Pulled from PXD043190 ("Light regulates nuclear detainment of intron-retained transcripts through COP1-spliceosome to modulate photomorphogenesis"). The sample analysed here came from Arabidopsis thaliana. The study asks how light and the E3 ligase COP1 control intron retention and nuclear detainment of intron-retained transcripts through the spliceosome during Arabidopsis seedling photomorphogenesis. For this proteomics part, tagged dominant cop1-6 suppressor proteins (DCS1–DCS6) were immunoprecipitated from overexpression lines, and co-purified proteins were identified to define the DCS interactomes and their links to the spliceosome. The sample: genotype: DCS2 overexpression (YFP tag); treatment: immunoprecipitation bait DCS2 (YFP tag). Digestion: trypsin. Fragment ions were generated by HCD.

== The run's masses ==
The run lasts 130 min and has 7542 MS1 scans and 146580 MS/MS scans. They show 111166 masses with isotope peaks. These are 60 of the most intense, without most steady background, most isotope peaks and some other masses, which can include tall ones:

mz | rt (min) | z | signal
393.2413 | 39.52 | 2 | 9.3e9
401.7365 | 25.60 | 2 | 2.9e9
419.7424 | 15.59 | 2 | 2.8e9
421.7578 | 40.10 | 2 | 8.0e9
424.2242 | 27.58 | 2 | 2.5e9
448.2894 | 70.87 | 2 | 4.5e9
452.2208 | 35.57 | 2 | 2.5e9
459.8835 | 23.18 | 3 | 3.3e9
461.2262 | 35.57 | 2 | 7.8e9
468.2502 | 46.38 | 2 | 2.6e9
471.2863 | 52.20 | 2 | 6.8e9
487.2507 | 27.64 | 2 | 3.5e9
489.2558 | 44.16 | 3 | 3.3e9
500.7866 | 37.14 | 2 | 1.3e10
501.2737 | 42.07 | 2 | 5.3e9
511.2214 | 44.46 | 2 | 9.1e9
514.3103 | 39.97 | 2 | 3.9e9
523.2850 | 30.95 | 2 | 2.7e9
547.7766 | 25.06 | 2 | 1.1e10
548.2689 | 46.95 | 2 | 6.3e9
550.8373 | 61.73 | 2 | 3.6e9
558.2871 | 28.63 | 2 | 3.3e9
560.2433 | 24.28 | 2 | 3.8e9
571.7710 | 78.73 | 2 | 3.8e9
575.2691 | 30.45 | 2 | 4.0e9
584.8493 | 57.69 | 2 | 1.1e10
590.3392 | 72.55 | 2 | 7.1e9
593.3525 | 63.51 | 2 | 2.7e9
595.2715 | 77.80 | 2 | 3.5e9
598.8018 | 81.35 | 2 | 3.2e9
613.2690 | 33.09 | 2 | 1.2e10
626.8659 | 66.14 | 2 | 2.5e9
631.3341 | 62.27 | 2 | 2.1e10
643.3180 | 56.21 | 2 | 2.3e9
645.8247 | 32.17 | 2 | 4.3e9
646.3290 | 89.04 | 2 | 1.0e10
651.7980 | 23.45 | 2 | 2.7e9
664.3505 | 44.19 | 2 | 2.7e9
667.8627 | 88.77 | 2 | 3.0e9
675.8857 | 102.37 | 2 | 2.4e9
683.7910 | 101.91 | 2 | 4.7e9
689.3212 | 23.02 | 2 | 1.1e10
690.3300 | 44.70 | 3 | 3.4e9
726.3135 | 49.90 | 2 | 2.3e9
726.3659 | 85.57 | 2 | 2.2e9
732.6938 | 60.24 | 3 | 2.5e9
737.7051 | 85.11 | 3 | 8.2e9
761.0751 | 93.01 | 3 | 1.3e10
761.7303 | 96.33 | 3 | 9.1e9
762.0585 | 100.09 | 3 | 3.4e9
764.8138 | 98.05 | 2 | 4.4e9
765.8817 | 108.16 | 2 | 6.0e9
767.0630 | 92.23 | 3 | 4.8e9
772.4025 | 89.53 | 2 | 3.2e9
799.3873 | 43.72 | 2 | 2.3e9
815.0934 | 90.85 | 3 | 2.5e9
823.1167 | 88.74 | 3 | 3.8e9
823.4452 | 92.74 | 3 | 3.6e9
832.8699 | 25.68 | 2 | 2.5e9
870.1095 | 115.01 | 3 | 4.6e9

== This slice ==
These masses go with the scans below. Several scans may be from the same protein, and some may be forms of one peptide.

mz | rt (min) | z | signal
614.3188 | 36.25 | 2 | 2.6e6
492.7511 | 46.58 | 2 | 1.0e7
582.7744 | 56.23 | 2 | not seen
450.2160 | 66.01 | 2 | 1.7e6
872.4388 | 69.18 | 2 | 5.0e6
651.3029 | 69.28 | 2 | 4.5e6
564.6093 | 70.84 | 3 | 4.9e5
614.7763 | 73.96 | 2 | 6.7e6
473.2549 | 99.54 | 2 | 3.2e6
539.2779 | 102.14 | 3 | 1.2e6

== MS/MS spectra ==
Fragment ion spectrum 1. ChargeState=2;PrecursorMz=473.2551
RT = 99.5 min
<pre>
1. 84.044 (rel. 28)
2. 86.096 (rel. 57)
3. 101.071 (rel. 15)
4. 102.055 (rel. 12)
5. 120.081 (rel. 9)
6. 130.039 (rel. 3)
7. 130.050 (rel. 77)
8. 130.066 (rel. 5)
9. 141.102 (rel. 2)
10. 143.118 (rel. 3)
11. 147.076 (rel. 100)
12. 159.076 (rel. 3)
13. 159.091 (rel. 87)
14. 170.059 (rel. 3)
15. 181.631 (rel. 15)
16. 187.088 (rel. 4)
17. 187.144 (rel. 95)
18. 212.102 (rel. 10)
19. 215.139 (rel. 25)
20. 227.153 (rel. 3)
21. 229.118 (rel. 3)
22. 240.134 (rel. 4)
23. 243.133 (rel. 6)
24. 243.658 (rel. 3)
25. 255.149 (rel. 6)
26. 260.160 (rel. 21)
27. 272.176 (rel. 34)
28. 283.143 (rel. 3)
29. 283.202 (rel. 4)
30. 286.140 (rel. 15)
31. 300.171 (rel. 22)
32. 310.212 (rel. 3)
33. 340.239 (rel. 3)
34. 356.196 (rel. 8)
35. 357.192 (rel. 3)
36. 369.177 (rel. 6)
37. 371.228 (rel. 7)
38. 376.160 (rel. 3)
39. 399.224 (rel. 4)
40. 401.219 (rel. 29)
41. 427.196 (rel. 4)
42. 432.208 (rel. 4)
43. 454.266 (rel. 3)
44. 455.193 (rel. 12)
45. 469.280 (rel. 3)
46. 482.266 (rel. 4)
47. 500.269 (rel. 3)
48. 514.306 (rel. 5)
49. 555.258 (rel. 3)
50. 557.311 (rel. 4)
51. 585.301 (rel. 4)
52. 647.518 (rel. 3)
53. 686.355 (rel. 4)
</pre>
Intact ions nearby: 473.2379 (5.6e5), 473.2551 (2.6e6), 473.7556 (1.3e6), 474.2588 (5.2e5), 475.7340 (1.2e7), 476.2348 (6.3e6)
What each peak is: y1 +Q (147.076); y2 +L (260.160); y4 +GD (432.208); b2 +TL (215.139); b3 +W (401.219); b4 +I (514.306); b6 +GD (686.355); y1-NH3 (130.050); y2-NH3 (243.133); a2 (187.144); internal DL (229.118); internal LW-CO (272.176); internal IGD (286.140); internal LW (300.171); internal WIG (357.192); internal IGDL (399.224); Imm-Q-NH3 (84.044); Imm-L/I (86.096); Imm-Q (101.071); Imm-W (159.091)
Best candidate: TLWIGDLQ (probable, 95%)
Source protein: Polyadenylate-binding protein RBP45B (RBP45B, Q9SAB3) (or a close relative)

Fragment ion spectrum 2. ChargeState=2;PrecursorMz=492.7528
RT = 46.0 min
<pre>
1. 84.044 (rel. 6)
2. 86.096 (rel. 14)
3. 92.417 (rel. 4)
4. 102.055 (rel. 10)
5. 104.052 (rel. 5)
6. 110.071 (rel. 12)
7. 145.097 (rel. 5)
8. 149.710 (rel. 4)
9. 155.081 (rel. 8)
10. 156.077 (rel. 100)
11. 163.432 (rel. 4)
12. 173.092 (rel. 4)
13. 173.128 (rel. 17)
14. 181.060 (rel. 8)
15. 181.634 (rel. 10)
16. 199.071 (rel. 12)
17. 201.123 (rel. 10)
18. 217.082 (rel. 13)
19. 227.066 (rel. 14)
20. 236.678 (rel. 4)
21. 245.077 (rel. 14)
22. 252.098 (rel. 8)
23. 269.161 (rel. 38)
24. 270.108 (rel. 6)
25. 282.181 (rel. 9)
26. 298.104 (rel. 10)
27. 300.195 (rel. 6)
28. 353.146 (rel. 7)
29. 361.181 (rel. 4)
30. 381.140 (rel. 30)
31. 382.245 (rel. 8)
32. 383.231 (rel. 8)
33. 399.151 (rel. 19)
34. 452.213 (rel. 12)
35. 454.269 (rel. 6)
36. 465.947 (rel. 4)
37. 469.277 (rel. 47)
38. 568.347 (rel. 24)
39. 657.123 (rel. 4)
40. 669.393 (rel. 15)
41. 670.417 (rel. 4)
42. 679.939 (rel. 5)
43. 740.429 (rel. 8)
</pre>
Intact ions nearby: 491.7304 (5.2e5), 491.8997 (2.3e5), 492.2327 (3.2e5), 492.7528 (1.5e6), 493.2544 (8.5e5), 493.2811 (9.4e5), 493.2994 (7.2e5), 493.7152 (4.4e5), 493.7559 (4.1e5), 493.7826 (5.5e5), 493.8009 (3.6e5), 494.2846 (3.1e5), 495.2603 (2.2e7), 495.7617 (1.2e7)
What each peak is: y1 +H (156.077); y2 +I (269.161); y3 +I (382.245); y4 +S (469.277); y5 +V (568.347); y6 +T (669.393); y7 +A (740.429); b2 +ED (245.077); b2-H2O (227.066); b3-H2O (298.104); b4-H2O (399.151); a1 (102.055); a2 (217.082); internal AT-CO (145.097); internal AT-H2O (155.081); internal AT (173.092); internal TV-CO (173.128); internal TV (201.123); Imm-E-H2O (84.044); Imm-L/I (86.096); Imm-H (110.071)
Best candidate: EDATVSIIH (secure, 99%)
Source protein: Bifunctional protein FolD 4, chloroplastic (FOLD4, O65271) (or a close relative)

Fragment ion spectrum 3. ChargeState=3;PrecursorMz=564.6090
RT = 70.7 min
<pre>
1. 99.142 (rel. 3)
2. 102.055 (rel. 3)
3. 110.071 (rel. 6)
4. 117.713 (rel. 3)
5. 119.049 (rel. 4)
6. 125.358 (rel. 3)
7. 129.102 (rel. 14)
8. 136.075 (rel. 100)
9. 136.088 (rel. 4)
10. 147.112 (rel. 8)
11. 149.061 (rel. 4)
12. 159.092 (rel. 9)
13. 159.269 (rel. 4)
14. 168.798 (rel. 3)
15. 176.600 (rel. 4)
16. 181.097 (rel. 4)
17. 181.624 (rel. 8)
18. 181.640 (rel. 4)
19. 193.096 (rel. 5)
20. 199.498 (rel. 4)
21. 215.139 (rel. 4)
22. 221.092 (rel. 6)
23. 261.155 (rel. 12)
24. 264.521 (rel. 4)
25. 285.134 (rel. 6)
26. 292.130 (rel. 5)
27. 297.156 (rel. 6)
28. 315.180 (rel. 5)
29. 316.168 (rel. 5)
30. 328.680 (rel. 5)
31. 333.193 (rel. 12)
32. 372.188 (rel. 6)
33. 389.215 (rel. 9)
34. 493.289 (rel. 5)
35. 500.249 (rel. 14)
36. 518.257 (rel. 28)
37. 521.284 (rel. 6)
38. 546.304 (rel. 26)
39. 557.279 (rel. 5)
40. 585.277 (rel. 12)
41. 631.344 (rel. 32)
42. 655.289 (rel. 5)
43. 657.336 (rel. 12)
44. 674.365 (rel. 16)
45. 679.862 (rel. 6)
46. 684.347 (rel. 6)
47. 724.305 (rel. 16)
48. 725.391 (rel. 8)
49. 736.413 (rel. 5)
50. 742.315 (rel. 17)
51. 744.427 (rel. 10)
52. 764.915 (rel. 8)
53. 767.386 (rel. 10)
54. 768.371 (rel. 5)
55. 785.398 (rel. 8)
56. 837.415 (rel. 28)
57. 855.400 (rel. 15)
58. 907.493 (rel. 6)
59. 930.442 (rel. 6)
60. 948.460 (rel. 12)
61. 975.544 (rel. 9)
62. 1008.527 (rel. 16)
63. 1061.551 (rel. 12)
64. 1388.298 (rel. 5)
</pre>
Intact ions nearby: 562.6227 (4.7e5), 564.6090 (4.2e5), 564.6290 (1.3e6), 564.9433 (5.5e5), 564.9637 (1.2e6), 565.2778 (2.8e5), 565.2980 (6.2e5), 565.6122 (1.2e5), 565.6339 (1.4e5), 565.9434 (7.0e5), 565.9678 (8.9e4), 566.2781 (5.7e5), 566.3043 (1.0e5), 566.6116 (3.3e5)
What each peak is: y1 +K (147.112); y2 +W (333.193); y5 +GGV (546.304); y6 +Q (674.365); y7 +Y (837.415); b2 +FH (285.134); b6 (655.289); b7 +S (742.315); b8 +L (855.400); y1-H2O (129.102); y2-H2O (315.180); y2-NH3 (316.168); y6-NH3 (657.336); b7-H2O (724.305); internal YQ (292.130); Imm-H (110.071); Imm-Y (136.075); Imm-W (159.092)
Best candidate: FHGPTDSLYQGGVWK (secure, 99%)
Source protein: Ubiquitin-conjugating enzyme E2 6 (UBC6, P42750)

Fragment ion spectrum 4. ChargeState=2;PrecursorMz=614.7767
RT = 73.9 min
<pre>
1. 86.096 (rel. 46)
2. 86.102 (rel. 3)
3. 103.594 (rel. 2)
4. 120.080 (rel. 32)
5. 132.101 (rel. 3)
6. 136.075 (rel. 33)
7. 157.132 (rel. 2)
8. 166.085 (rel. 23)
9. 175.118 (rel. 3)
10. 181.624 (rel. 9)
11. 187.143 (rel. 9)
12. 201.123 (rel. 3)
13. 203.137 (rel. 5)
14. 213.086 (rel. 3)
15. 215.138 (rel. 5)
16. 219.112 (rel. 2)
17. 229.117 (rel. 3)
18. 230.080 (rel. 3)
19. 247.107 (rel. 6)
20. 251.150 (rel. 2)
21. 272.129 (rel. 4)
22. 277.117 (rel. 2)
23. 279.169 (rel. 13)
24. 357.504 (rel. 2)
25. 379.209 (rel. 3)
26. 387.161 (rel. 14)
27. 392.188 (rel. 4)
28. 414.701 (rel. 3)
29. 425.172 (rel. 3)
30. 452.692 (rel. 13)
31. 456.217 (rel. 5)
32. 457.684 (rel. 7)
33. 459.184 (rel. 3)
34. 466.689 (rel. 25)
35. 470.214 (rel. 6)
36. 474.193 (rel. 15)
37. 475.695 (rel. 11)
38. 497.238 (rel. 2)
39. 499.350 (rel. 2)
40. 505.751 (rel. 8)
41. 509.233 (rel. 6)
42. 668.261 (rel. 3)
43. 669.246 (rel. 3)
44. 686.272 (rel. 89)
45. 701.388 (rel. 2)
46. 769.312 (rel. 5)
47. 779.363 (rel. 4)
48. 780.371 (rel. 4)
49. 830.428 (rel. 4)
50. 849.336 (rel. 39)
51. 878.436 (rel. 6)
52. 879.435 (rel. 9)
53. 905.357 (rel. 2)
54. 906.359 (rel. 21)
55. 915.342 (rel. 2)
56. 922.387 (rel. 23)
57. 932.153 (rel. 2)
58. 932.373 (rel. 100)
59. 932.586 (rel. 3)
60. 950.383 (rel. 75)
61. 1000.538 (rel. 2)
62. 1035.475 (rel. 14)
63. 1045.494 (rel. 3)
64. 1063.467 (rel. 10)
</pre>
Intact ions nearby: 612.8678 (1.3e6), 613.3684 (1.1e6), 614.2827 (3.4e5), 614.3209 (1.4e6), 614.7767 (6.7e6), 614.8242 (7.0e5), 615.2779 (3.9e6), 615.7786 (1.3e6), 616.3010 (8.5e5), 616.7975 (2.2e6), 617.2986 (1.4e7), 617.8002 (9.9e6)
What each peak is: y1 +F (166.085); y2 +I (279.169); b3 +RDD (387.161); b4 +S (474.193); b6 +PD (686.272); b7 +Y (849.336); b7++ (425.172); b8 +T (950.383); b8++ (475.695); b9 +I (1063.467); b6-H2O (668.261); b6-NH3 (669.246); b8-H2O (932.373); b8-H2O++ (466.689); a8 (922.387); a9 (1035.475); internal TI-CO (187.143); internal PD (213.086); internal TI (215.138); Imm-L/I (86.096); Imm-F (120.080); Imm-Y (136.075)
Best candidate: RDDSPDYTIF (secure, 99%)
Source protein: Polyadenylate-binding protein RBP45B (RBP45B, Q9SAB3)

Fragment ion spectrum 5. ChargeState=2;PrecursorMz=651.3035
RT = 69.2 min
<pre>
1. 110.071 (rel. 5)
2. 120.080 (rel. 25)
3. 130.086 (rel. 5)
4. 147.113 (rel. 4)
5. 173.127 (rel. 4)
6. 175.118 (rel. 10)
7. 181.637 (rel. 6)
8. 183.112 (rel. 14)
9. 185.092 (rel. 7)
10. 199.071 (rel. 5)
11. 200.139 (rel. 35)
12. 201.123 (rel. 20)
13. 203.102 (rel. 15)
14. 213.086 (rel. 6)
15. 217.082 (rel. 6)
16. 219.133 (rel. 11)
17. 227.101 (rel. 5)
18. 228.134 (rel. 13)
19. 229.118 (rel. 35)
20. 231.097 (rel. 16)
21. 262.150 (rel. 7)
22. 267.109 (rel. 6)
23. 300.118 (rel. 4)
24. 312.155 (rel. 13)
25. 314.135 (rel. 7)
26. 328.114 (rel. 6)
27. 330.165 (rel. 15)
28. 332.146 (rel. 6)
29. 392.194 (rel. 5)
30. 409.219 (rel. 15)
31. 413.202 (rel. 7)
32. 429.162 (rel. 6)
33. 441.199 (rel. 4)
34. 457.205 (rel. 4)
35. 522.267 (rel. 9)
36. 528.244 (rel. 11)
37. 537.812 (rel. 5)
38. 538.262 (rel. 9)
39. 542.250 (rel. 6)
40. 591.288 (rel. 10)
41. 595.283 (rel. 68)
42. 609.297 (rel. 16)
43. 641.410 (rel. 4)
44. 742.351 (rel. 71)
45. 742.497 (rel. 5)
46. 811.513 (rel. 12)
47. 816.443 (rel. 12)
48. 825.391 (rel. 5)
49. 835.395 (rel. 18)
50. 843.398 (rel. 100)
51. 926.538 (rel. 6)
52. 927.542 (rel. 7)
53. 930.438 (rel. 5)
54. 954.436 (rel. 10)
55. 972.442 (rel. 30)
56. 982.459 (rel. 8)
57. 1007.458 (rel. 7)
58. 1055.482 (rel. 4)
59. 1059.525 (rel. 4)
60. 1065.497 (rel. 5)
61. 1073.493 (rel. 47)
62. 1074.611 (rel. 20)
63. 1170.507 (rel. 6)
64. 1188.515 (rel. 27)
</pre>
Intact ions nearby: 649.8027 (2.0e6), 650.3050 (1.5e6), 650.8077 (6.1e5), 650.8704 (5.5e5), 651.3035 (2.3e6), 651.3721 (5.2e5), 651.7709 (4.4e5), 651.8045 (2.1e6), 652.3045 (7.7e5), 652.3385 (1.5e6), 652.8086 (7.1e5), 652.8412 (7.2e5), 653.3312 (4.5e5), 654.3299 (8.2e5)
What each peak is: y1 +R (175.118); y2 +S (262.150); y3 +F (409.219); y4 +E (538.262); y5 +G (595.283); y6 +F (742.351); y7 +T (843.398); y8 +E (972.442); y9 +T (1073.493); y10 +D (1188.515); b2 +LD (229.118); b3 +T (330.165); y3-NH3 (392.194); y7-H2O (825.391); y7-H2O++ (413.202); y8-H2O (954.436); y9-H2O (1055.482); y9-H2O++ (528.244); y10-H2O (1170.507); b3-H2O (312.155); b4-H2O (441.199); b5-H2O (542.250); a2 (201.123); internal DT-H2O (199.071); internal TE-CO (203.102); internal TE-H2O (213.086); internal DT (217.082); internal TE (231.097); internal TET-H2O (314.135); internal TET (332.146); Imm-F (120.080)
Best candidate: LDTETFGEFSR (secure, 99%)
Source protein: Protein decapping 5 (DCP5, Q9C658)

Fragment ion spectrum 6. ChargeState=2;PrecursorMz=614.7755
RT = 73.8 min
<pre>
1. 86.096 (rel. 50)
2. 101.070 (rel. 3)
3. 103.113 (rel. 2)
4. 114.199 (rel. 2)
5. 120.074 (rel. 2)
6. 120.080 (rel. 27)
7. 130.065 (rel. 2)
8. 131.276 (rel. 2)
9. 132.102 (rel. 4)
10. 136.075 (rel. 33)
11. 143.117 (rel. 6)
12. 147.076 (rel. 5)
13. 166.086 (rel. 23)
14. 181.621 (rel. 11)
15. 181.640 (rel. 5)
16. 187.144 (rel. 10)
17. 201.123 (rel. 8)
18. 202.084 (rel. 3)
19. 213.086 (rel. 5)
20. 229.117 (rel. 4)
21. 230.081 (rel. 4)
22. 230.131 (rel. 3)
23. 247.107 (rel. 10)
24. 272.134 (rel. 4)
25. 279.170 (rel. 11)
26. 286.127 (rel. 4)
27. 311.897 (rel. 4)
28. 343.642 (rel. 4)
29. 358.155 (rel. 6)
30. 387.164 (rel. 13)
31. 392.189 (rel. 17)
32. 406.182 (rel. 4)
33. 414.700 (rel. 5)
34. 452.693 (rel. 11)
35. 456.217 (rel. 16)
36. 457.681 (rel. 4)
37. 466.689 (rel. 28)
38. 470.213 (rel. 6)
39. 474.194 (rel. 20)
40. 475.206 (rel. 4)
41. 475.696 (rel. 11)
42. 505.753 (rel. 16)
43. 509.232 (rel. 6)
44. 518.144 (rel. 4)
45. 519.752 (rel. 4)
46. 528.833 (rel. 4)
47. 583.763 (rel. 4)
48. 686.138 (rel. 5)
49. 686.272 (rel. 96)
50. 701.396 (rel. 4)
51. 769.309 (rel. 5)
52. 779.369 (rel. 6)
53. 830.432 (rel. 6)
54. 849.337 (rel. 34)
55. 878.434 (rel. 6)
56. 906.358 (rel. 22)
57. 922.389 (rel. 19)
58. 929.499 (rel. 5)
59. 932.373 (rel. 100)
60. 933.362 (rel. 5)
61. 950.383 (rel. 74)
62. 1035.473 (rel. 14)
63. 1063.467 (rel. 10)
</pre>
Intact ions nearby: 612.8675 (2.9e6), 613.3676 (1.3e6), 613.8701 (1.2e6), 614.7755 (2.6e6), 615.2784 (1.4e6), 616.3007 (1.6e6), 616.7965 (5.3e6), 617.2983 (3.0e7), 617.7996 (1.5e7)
The same precursor as scan 4 and at about the same time. The peaks in common include that scan's b4, b6, b7, b8, b8++, b9, y1 and y2.
What each peak is: y1 +F (166.086); y2 +I (279.170); b2 +RD (272.134); b3 +D (387.164); b4 +S (474.194); b5++ +P (286.127); b6 +D (686.272); b6++ (343.642); b7 +Y (849.337); b8 +T (950.383); b8++ (475.696); b9 +I (1063.467); b8-H2O (932.373); b8-NH3 (933.362); b8-H2O++ (466.689); a8 (922.389); a9 (1035.473); internal PD (213.086); Imm-L/I (86.096); Imm-F (120.080); Imm-Y (136.075)
Best candidate: RDDSPDYTIF (secure, 99%)
Source protein: Polyadenylate-binding protein RBP45B (RBP45B, Q9SAB3)

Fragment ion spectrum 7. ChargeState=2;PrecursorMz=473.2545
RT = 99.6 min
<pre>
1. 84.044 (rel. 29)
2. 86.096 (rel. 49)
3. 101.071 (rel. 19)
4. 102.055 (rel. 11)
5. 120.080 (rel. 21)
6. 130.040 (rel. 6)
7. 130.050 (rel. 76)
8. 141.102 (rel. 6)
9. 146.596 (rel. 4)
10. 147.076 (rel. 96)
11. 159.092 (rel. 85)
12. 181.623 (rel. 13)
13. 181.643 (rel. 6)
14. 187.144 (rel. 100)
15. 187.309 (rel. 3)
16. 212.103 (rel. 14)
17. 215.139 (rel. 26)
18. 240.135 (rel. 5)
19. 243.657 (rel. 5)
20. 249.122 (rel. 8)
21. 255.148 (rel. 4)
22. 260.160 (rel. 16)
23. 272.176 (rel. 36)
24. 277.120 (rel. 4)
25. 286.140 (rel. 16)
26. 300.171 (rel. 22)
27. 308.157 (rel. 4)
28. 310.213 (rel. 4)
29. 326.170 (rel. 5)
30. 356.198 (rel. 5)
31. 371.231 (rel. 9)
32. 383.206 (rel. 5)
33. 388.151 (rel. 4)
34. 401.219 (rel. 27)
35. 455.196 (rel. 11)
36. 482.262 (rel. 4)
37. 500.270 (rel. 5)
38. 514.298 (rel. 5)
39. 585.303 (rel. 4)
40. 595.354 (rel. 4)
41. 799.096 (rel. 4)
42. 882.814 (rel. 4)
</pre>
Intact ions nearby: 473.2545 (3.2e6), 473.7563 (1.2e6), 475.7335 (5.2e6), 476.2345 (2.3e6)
Same precursor as scan 1 and at about the same time. Shared peaks include that scan's b2, b3, b4, y1 and y2.
What each peak is: y1 +Q (147.076); y2 +L (260.160); b2 +TL (215.139); b3 +W (401.219); b4 +I (514.298); y1-NH3 (130.050); b3-H2O (383.206); a2 (187.144); internal LW-CO (272.176); internal IGD (286.140); internal LW (300.171); Imm-Q-NH3 (84.044); Imm-L/I (86.096); Imm-Q (101.071); Imm-W (159.092)
Best candidate: TLWIGDLQ (secure, 98%)
Source protein: Polyadenylate-binding protein RBP45B (RBP45B, Q9SAB3) (or a close relative)

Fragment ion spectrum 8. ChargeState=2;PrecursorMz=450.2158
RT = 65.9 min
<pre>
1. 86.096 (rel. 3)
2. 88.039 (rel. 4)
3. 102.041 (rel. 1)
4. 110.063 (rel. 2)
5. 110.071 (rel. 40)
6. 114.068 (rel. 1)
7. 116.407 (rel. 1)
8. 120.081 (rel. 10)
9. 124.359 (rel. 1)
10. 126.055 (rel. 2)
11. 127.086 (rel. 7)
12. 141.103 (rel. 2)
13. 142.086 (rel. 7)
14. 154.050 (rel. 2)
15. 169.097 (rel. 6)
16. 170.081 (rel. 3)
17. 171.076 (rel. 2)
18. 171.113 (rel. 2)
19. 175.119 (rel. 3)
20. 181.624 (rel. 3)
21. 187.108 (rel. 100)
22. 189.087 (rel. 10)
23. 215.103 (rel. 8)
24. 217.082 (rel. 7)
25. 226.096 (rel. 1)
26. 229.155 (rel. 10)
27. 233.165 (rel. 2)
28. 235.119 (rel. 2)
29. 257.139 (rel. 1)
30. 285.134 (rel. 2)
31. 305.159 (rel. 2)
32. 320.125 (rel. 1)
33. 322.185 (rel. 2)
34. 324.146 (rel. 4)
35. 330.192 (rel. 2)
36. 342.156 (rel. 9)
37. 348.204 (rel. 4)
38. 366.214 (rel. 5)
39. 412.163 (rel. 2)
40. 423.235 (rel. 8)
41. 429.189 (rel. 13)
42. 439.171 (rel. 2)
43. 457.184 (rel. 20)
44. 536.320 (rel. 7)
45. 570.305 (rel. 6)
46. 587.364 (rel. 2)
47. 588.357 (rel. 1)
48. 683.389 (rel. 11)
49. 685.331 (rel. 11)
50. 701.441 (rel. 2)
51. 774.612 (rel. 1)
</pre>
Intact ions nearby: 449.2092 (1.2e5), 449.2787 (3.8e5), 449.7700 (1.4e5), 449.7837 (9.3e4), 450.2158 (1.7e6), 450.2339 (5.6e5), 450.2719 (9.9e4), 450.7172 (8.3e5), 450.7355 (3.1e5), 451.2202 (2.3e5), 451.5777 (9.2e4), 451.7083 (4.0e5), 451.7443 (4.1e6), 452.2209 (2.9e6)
What each peak is: y2 +PL (229.155); y3 +H (366.214); y5 +GF (570.305); y6 +D (685.331); b2 +DV (215.103); y3-H2O (348.204); a1 (88.039); a2 (187.108); internal HP (235.119); internal FH-CO (257.139); internal FH (285.134); internal DGF (320.125); internal GFH (342.156); internal DGFH (457.184); Imm-L/I (86.096); Imm-H (110.071); Imm-F (120.081)
Best candidate: DVDGFHPL (uncertain, 40%)
Source protein: Bifunctional protein FolD 4, chloroplastic (FOLD4, O65271) (or a close relative), if the peptide is right

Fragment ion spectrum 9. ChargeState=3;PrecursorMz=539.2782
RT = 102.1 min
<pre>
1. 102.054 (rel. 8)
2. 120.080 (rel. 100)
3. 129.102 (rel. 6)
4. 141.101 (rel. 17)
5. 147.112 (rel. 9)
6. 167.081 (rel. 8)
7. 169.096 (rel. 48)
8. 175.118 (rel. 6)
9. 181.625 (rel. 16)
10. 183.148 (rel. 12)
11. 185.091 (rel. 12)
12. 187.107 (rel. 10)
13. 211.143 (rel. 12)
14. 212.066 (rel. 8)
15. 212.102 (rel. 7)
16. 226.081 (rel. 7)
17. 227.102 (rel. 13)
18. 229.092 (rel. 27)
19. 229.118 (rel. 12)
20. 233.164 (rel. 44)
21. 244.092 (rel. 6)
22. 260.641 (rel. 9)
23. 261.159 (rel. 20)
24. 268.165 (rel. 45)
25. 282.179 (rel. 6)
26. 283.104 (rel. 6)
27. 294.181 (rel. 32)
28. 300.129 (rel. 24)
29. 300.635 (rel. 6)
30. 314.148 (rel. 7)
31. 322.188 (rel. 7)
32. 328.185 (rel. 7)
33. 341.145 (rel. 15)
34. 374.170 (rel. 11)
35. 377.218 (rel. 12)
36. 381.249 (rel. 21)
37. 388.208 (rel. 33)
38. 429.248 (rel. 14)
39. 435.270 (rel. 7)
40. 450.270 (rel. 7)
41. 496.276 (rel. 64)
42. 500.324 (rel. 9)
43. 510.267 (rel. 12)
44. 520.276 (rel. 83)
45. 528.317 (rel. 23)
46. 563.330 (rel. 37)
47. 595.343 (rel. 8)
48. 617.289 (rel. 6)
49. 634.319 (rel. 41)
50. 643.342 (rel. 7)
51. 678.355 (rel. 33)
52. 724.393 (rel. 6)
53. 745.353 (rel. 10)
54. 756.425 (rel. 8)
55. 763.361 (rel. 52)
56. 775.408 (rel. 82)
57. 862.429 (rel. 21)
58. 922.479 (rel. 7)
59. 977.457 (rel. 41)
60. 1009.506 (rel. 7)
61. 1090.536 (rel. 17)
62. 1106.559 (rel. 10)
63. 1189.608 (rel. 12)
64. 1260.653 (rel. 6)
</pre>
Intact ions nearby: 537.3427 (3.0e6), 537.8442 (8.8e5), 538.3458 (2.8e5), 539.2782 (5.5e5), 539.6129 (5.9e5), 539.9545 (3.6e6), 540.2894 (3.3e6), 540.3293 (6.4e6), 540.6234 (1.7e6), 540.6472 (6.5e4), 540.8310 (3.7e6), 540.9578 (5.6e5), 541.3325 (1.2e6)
What each peak is: y1 +R (175.118); y2 +F (322.188); y3 +L (435.270); y4 +Q (563.330); y5 +D (678.355); y6 +P (775.408); y6++ (388.208); y7 +F (922.479); y8 +S (1009.506); y9 +P (1106.559); b2 +NN (229.092); b3 +A (300.129); b5 +PI (510.267); b2-NH3 (212.066); b3-NH3 (283.104); internal API (282.179); internal PDQ (341.145); Imm-F (120.080)
Best candidate: NNAPIPSFPDQLFR (secure, 99%)
Source protein: Polyadenylate-binding protein RBP45B (RBP45B, Q9SAB3)

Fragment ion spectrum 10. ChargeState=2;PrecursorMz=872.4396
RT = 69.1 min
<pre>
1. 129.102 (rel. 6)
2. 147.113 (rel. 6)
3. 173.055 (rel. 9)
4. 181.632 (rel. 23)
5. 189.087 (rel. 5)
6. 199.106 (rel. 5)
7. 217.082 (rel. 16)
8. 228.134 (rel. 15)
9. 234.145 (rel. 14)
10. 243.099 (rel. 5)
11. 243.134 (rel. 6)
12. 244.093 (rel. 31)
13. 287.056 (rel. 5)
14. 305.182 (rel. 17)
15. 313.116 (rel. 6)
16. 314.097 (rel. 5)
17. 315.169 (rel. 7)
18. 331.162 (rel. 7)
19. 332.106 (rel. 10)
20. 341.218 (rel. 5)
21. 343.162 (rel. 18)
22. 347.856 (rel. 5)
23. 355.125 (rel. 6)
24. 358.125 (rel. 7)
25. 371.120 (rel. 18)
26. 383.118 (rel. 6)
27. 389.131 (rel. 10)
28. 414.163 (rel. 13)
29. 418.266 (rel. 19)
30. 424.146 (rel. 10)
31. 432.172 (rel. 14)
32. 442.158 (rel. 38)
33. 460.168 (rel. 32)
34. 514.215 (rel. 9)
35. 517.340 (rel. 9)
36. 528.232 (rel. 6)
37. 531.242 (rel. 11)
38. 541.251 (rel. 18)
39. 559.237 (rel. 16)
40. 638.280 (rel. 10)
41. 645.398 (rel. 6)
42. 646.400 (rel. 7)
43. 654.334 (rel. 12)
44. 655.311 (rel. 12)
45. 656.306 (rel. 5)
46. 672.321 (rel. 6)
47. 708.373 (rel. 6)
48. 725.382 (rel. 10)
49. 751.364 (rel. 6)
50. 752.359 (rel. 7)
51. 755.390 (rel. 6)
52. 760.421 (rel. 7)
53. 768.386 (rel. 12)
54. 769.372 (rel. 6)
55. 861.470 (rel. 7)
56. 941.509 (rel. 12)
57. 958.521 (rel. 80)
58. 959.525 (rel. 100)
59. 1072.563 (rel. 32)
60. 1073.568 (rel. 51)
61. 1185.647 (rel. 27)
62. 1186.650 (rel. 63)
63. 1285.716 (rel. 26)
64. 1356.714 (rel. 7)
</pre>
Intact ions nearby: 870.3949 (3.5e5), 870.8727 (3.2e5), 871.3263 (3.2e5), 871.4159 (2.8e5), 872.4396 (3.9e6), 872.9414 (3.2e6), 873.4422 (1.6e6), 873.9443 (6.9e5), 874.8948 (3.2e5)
What each peak is: y1 +K (147.113); y2 +S (234.145); y3 +A (305.182); y4 +L (418.266); y5 +V (517.340); y6 +Q (645.398); y7 +D (760.421); y8 +T (861.470); y9 +P (958.521); y10 +N (1072.563); y11 +L (1185.647); b2 +SE (217.082); b3 +D (332.106); b4 +G (389.131); b5 +A (460.168); b6 +V (559.237); b7 +L (672.321); y1-H2O (129.102); b3-H2O (314.097); b4-H2O (371.120); b5-H2O (442.158); a2 (189.087); a5 (432.172); a6 (531.242); internal DG (173.055); internal PT (199.106); internal LN (228.134); internal DQ (244.093); internal QVL (341.218); internal DQV (343.162)
Best candidate: SEDGAVLNPTDQVLASK (secure, 99%)
Source protein: Prolamin-like domain-containing protein (AN1_LOCUS24443, A0A654G7U9)

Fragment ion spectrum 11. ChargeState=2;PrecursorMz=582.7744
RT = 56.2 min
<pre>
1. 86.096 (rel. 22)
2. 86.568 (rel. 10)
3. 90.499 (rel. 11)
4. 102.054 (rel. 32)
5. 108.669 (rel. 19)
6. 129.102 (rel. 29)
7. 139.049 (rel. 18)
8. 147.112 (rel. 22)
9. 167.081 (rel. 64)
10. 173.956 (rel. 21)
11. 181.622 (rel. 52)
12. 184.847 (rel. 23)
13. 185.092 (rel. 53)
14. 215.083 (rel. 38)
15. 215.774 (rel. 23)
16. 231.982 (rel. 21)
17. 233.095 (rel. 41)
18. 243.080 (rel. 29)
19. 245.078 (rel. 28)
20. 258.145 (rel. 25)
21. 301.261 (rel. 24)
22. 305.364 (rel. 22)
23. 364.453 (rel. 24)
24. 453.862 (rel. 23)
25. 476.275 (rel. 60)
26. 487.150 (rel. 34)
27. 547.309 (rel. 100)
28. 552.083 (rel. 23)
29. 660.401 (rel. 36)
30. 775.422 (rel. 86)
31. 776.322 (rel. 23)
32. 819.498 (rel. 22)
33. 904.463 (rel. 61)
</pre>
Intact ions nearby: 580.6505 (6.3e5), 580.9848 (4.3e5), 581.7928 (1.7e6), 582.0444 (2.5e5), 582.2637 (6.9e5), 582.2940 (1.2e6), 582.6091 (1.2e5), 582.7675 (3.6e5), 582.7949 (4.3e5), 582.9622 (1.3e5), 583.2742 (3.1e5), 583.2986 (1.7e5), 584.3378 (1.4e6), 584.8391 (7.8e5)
What each peak is: y1 +K (147.112); y4 +SLE (476.275); y5 +A (547.309); y6 +I (660.401); y7 +D (775.422); y8 +E (904.463); b7 (776.322); y1-H2O (129.102); y2-H2O (258.145); b2-H2O (243.080); b4-H2O (487.150); a1 (102.054); a2 (233.095); internal ED (245.078); Imm-L/I (86.096)
Best candidate: EMEDIASLEK (secure, 99%)
Source protein: Dynamin-like protein ARC5 (ARC5, Q84N64)

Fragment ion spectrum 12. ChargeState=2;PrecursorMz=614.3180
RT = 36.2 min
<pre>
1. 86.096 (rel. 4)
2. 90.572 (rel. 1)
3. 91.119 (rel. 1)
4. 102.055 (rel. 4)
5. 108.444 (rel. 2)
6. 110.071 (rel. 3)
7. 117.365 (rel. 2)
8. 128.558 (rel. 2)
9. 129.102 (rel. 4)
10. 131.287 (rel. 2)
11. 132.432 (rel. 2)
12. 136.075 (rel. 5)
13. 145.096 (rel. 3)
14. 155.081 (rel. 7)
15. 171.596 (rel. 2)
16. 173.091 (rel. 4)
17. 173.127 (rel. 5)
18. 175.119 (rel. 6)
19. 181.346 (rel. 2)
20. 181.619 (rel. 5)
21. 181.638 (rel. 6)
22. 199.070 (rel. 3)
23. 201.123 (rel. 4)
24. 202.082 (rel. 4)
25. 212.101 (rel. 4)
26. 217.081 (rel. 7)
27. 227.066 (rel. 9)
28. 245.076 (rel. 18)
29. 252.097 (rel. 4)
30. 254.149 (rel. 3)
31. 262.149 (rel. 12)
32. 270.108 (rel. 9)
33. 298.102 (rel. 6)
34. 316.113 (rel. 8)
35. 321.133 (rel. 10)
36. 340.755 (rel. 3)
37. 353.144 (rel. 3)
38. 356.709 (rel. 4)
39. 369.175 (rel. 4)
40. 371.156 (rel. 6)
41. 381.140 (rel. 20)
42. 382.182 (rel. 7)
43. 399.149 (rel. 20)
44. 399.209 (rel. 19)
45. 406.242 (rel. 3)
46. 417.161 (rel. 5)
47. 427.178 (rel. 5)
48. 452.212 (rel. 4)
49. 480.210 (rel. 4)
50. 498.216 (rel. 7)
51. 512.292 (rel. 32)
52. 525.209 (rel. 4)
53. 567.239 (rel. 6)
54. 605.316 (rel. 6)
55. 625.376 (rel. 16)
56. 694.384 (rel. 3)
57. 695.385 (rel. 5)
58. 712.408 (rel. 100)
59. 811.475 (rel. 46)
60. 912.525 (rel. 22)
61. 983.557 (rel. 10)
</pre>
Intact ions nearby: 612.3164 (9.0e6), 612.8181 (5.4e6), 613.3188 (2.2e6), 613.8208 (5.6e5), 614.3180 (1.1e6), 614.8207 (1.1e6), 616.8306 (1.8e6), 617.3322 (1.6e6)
Against scan 2, the neutral mass is about 243.13 Da heavier. Recurring here: that scan's b2. Shifted by that mass: scan 2's y1 to 399.209 (y3 here), y2 to 512.292 (y4 here), y3 to 625.376 (y5 here), y4 to 712.408 (y6 here), y5 to 811.475 (y7 here).
What each peak is: y1 +R (175.119); y2 +S (262.149); y3 +H (399.209); y4 +I (512.292); y5 +I (625.376); y6 +S (712.408); y6++ (356.709); y7 +V (811.475); y7++ (406.242); y8 +T (912.525); y9 +A (983.557); b2 +ED (245.076); b3 +A (316.113); b4 +T (417.161); y3-NH3 (382.182); y6-NH3 (695.385); b2-H2O (227.066); b3-H2O (298.102); b4-H2O (399.149); b5-H2O (498.216); a1 (102.055); a2 (217.081); precursor-H2O++ (605.316); internal AT-CO (145.096); internal AT-H2O (155.081); internal AT (173.091); internal TV-CO (173.127); internal TV (201.123); Imm-L/I (86.096); Imm-H (110.071)
Best candidate: EDATVSIIHSR (secure, 99%)
Source protein: Bifunctional protein FolD 4, chloroplastic (FOLD4, O65271) (or a close relative)

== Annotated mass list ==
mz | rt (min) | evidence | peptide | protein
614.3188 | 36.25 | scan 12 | EDATVSIIHSR | FOLD4 (or a close relative)
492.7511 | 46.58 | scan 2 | EDATVSIIH | FOLD4 (or a close relative)
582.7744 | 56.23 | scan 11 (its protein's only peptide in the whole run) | EMEDIASLEK | ARC5 (rests on one peptide)
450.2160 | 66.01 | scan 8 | DVDGFHPL (only a guess) | FOLD4 (or a close relative), if the peptide is right
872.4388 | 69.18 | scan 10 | SEDGAVLNPTDQVLASK | Prolamin-like domain-containing protein (A0A654G7U9)
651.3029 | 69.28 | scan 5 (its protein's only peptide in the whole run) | LDTETFGEFSR | DCP5 (rests on one peptide)
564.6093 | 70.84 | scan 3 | FHGPTDSLYQGGVWK | UBC6
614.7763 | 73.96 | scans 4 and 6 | RDDSPDYTIF | RBP45B
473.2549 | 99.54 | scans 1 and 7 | TLWIGDLQ | RBP45B (or a close relative)
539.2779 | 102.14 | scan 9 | NNAPIPSFPDQLFR | RBP45B

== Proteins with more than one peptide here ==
- Scans 1, 4, 6, 7 and 9: 3 peptides of Polyadenylate-binding protein RBP45B (RBP45B, Q9SAB3). These scans cover residues 63-70, 124-137 and 149-158 of its 405 residues. 1 of the peptides could also come from a close relative.
- Scans 2 and 12: 2 peptides of Bifunctional protein FolD 4, chloroplastic (FOLD4, O65271). These scans cover residues 250-260 of its 360 residues. Each could also come from a close relative. Scan 8 may belong here too.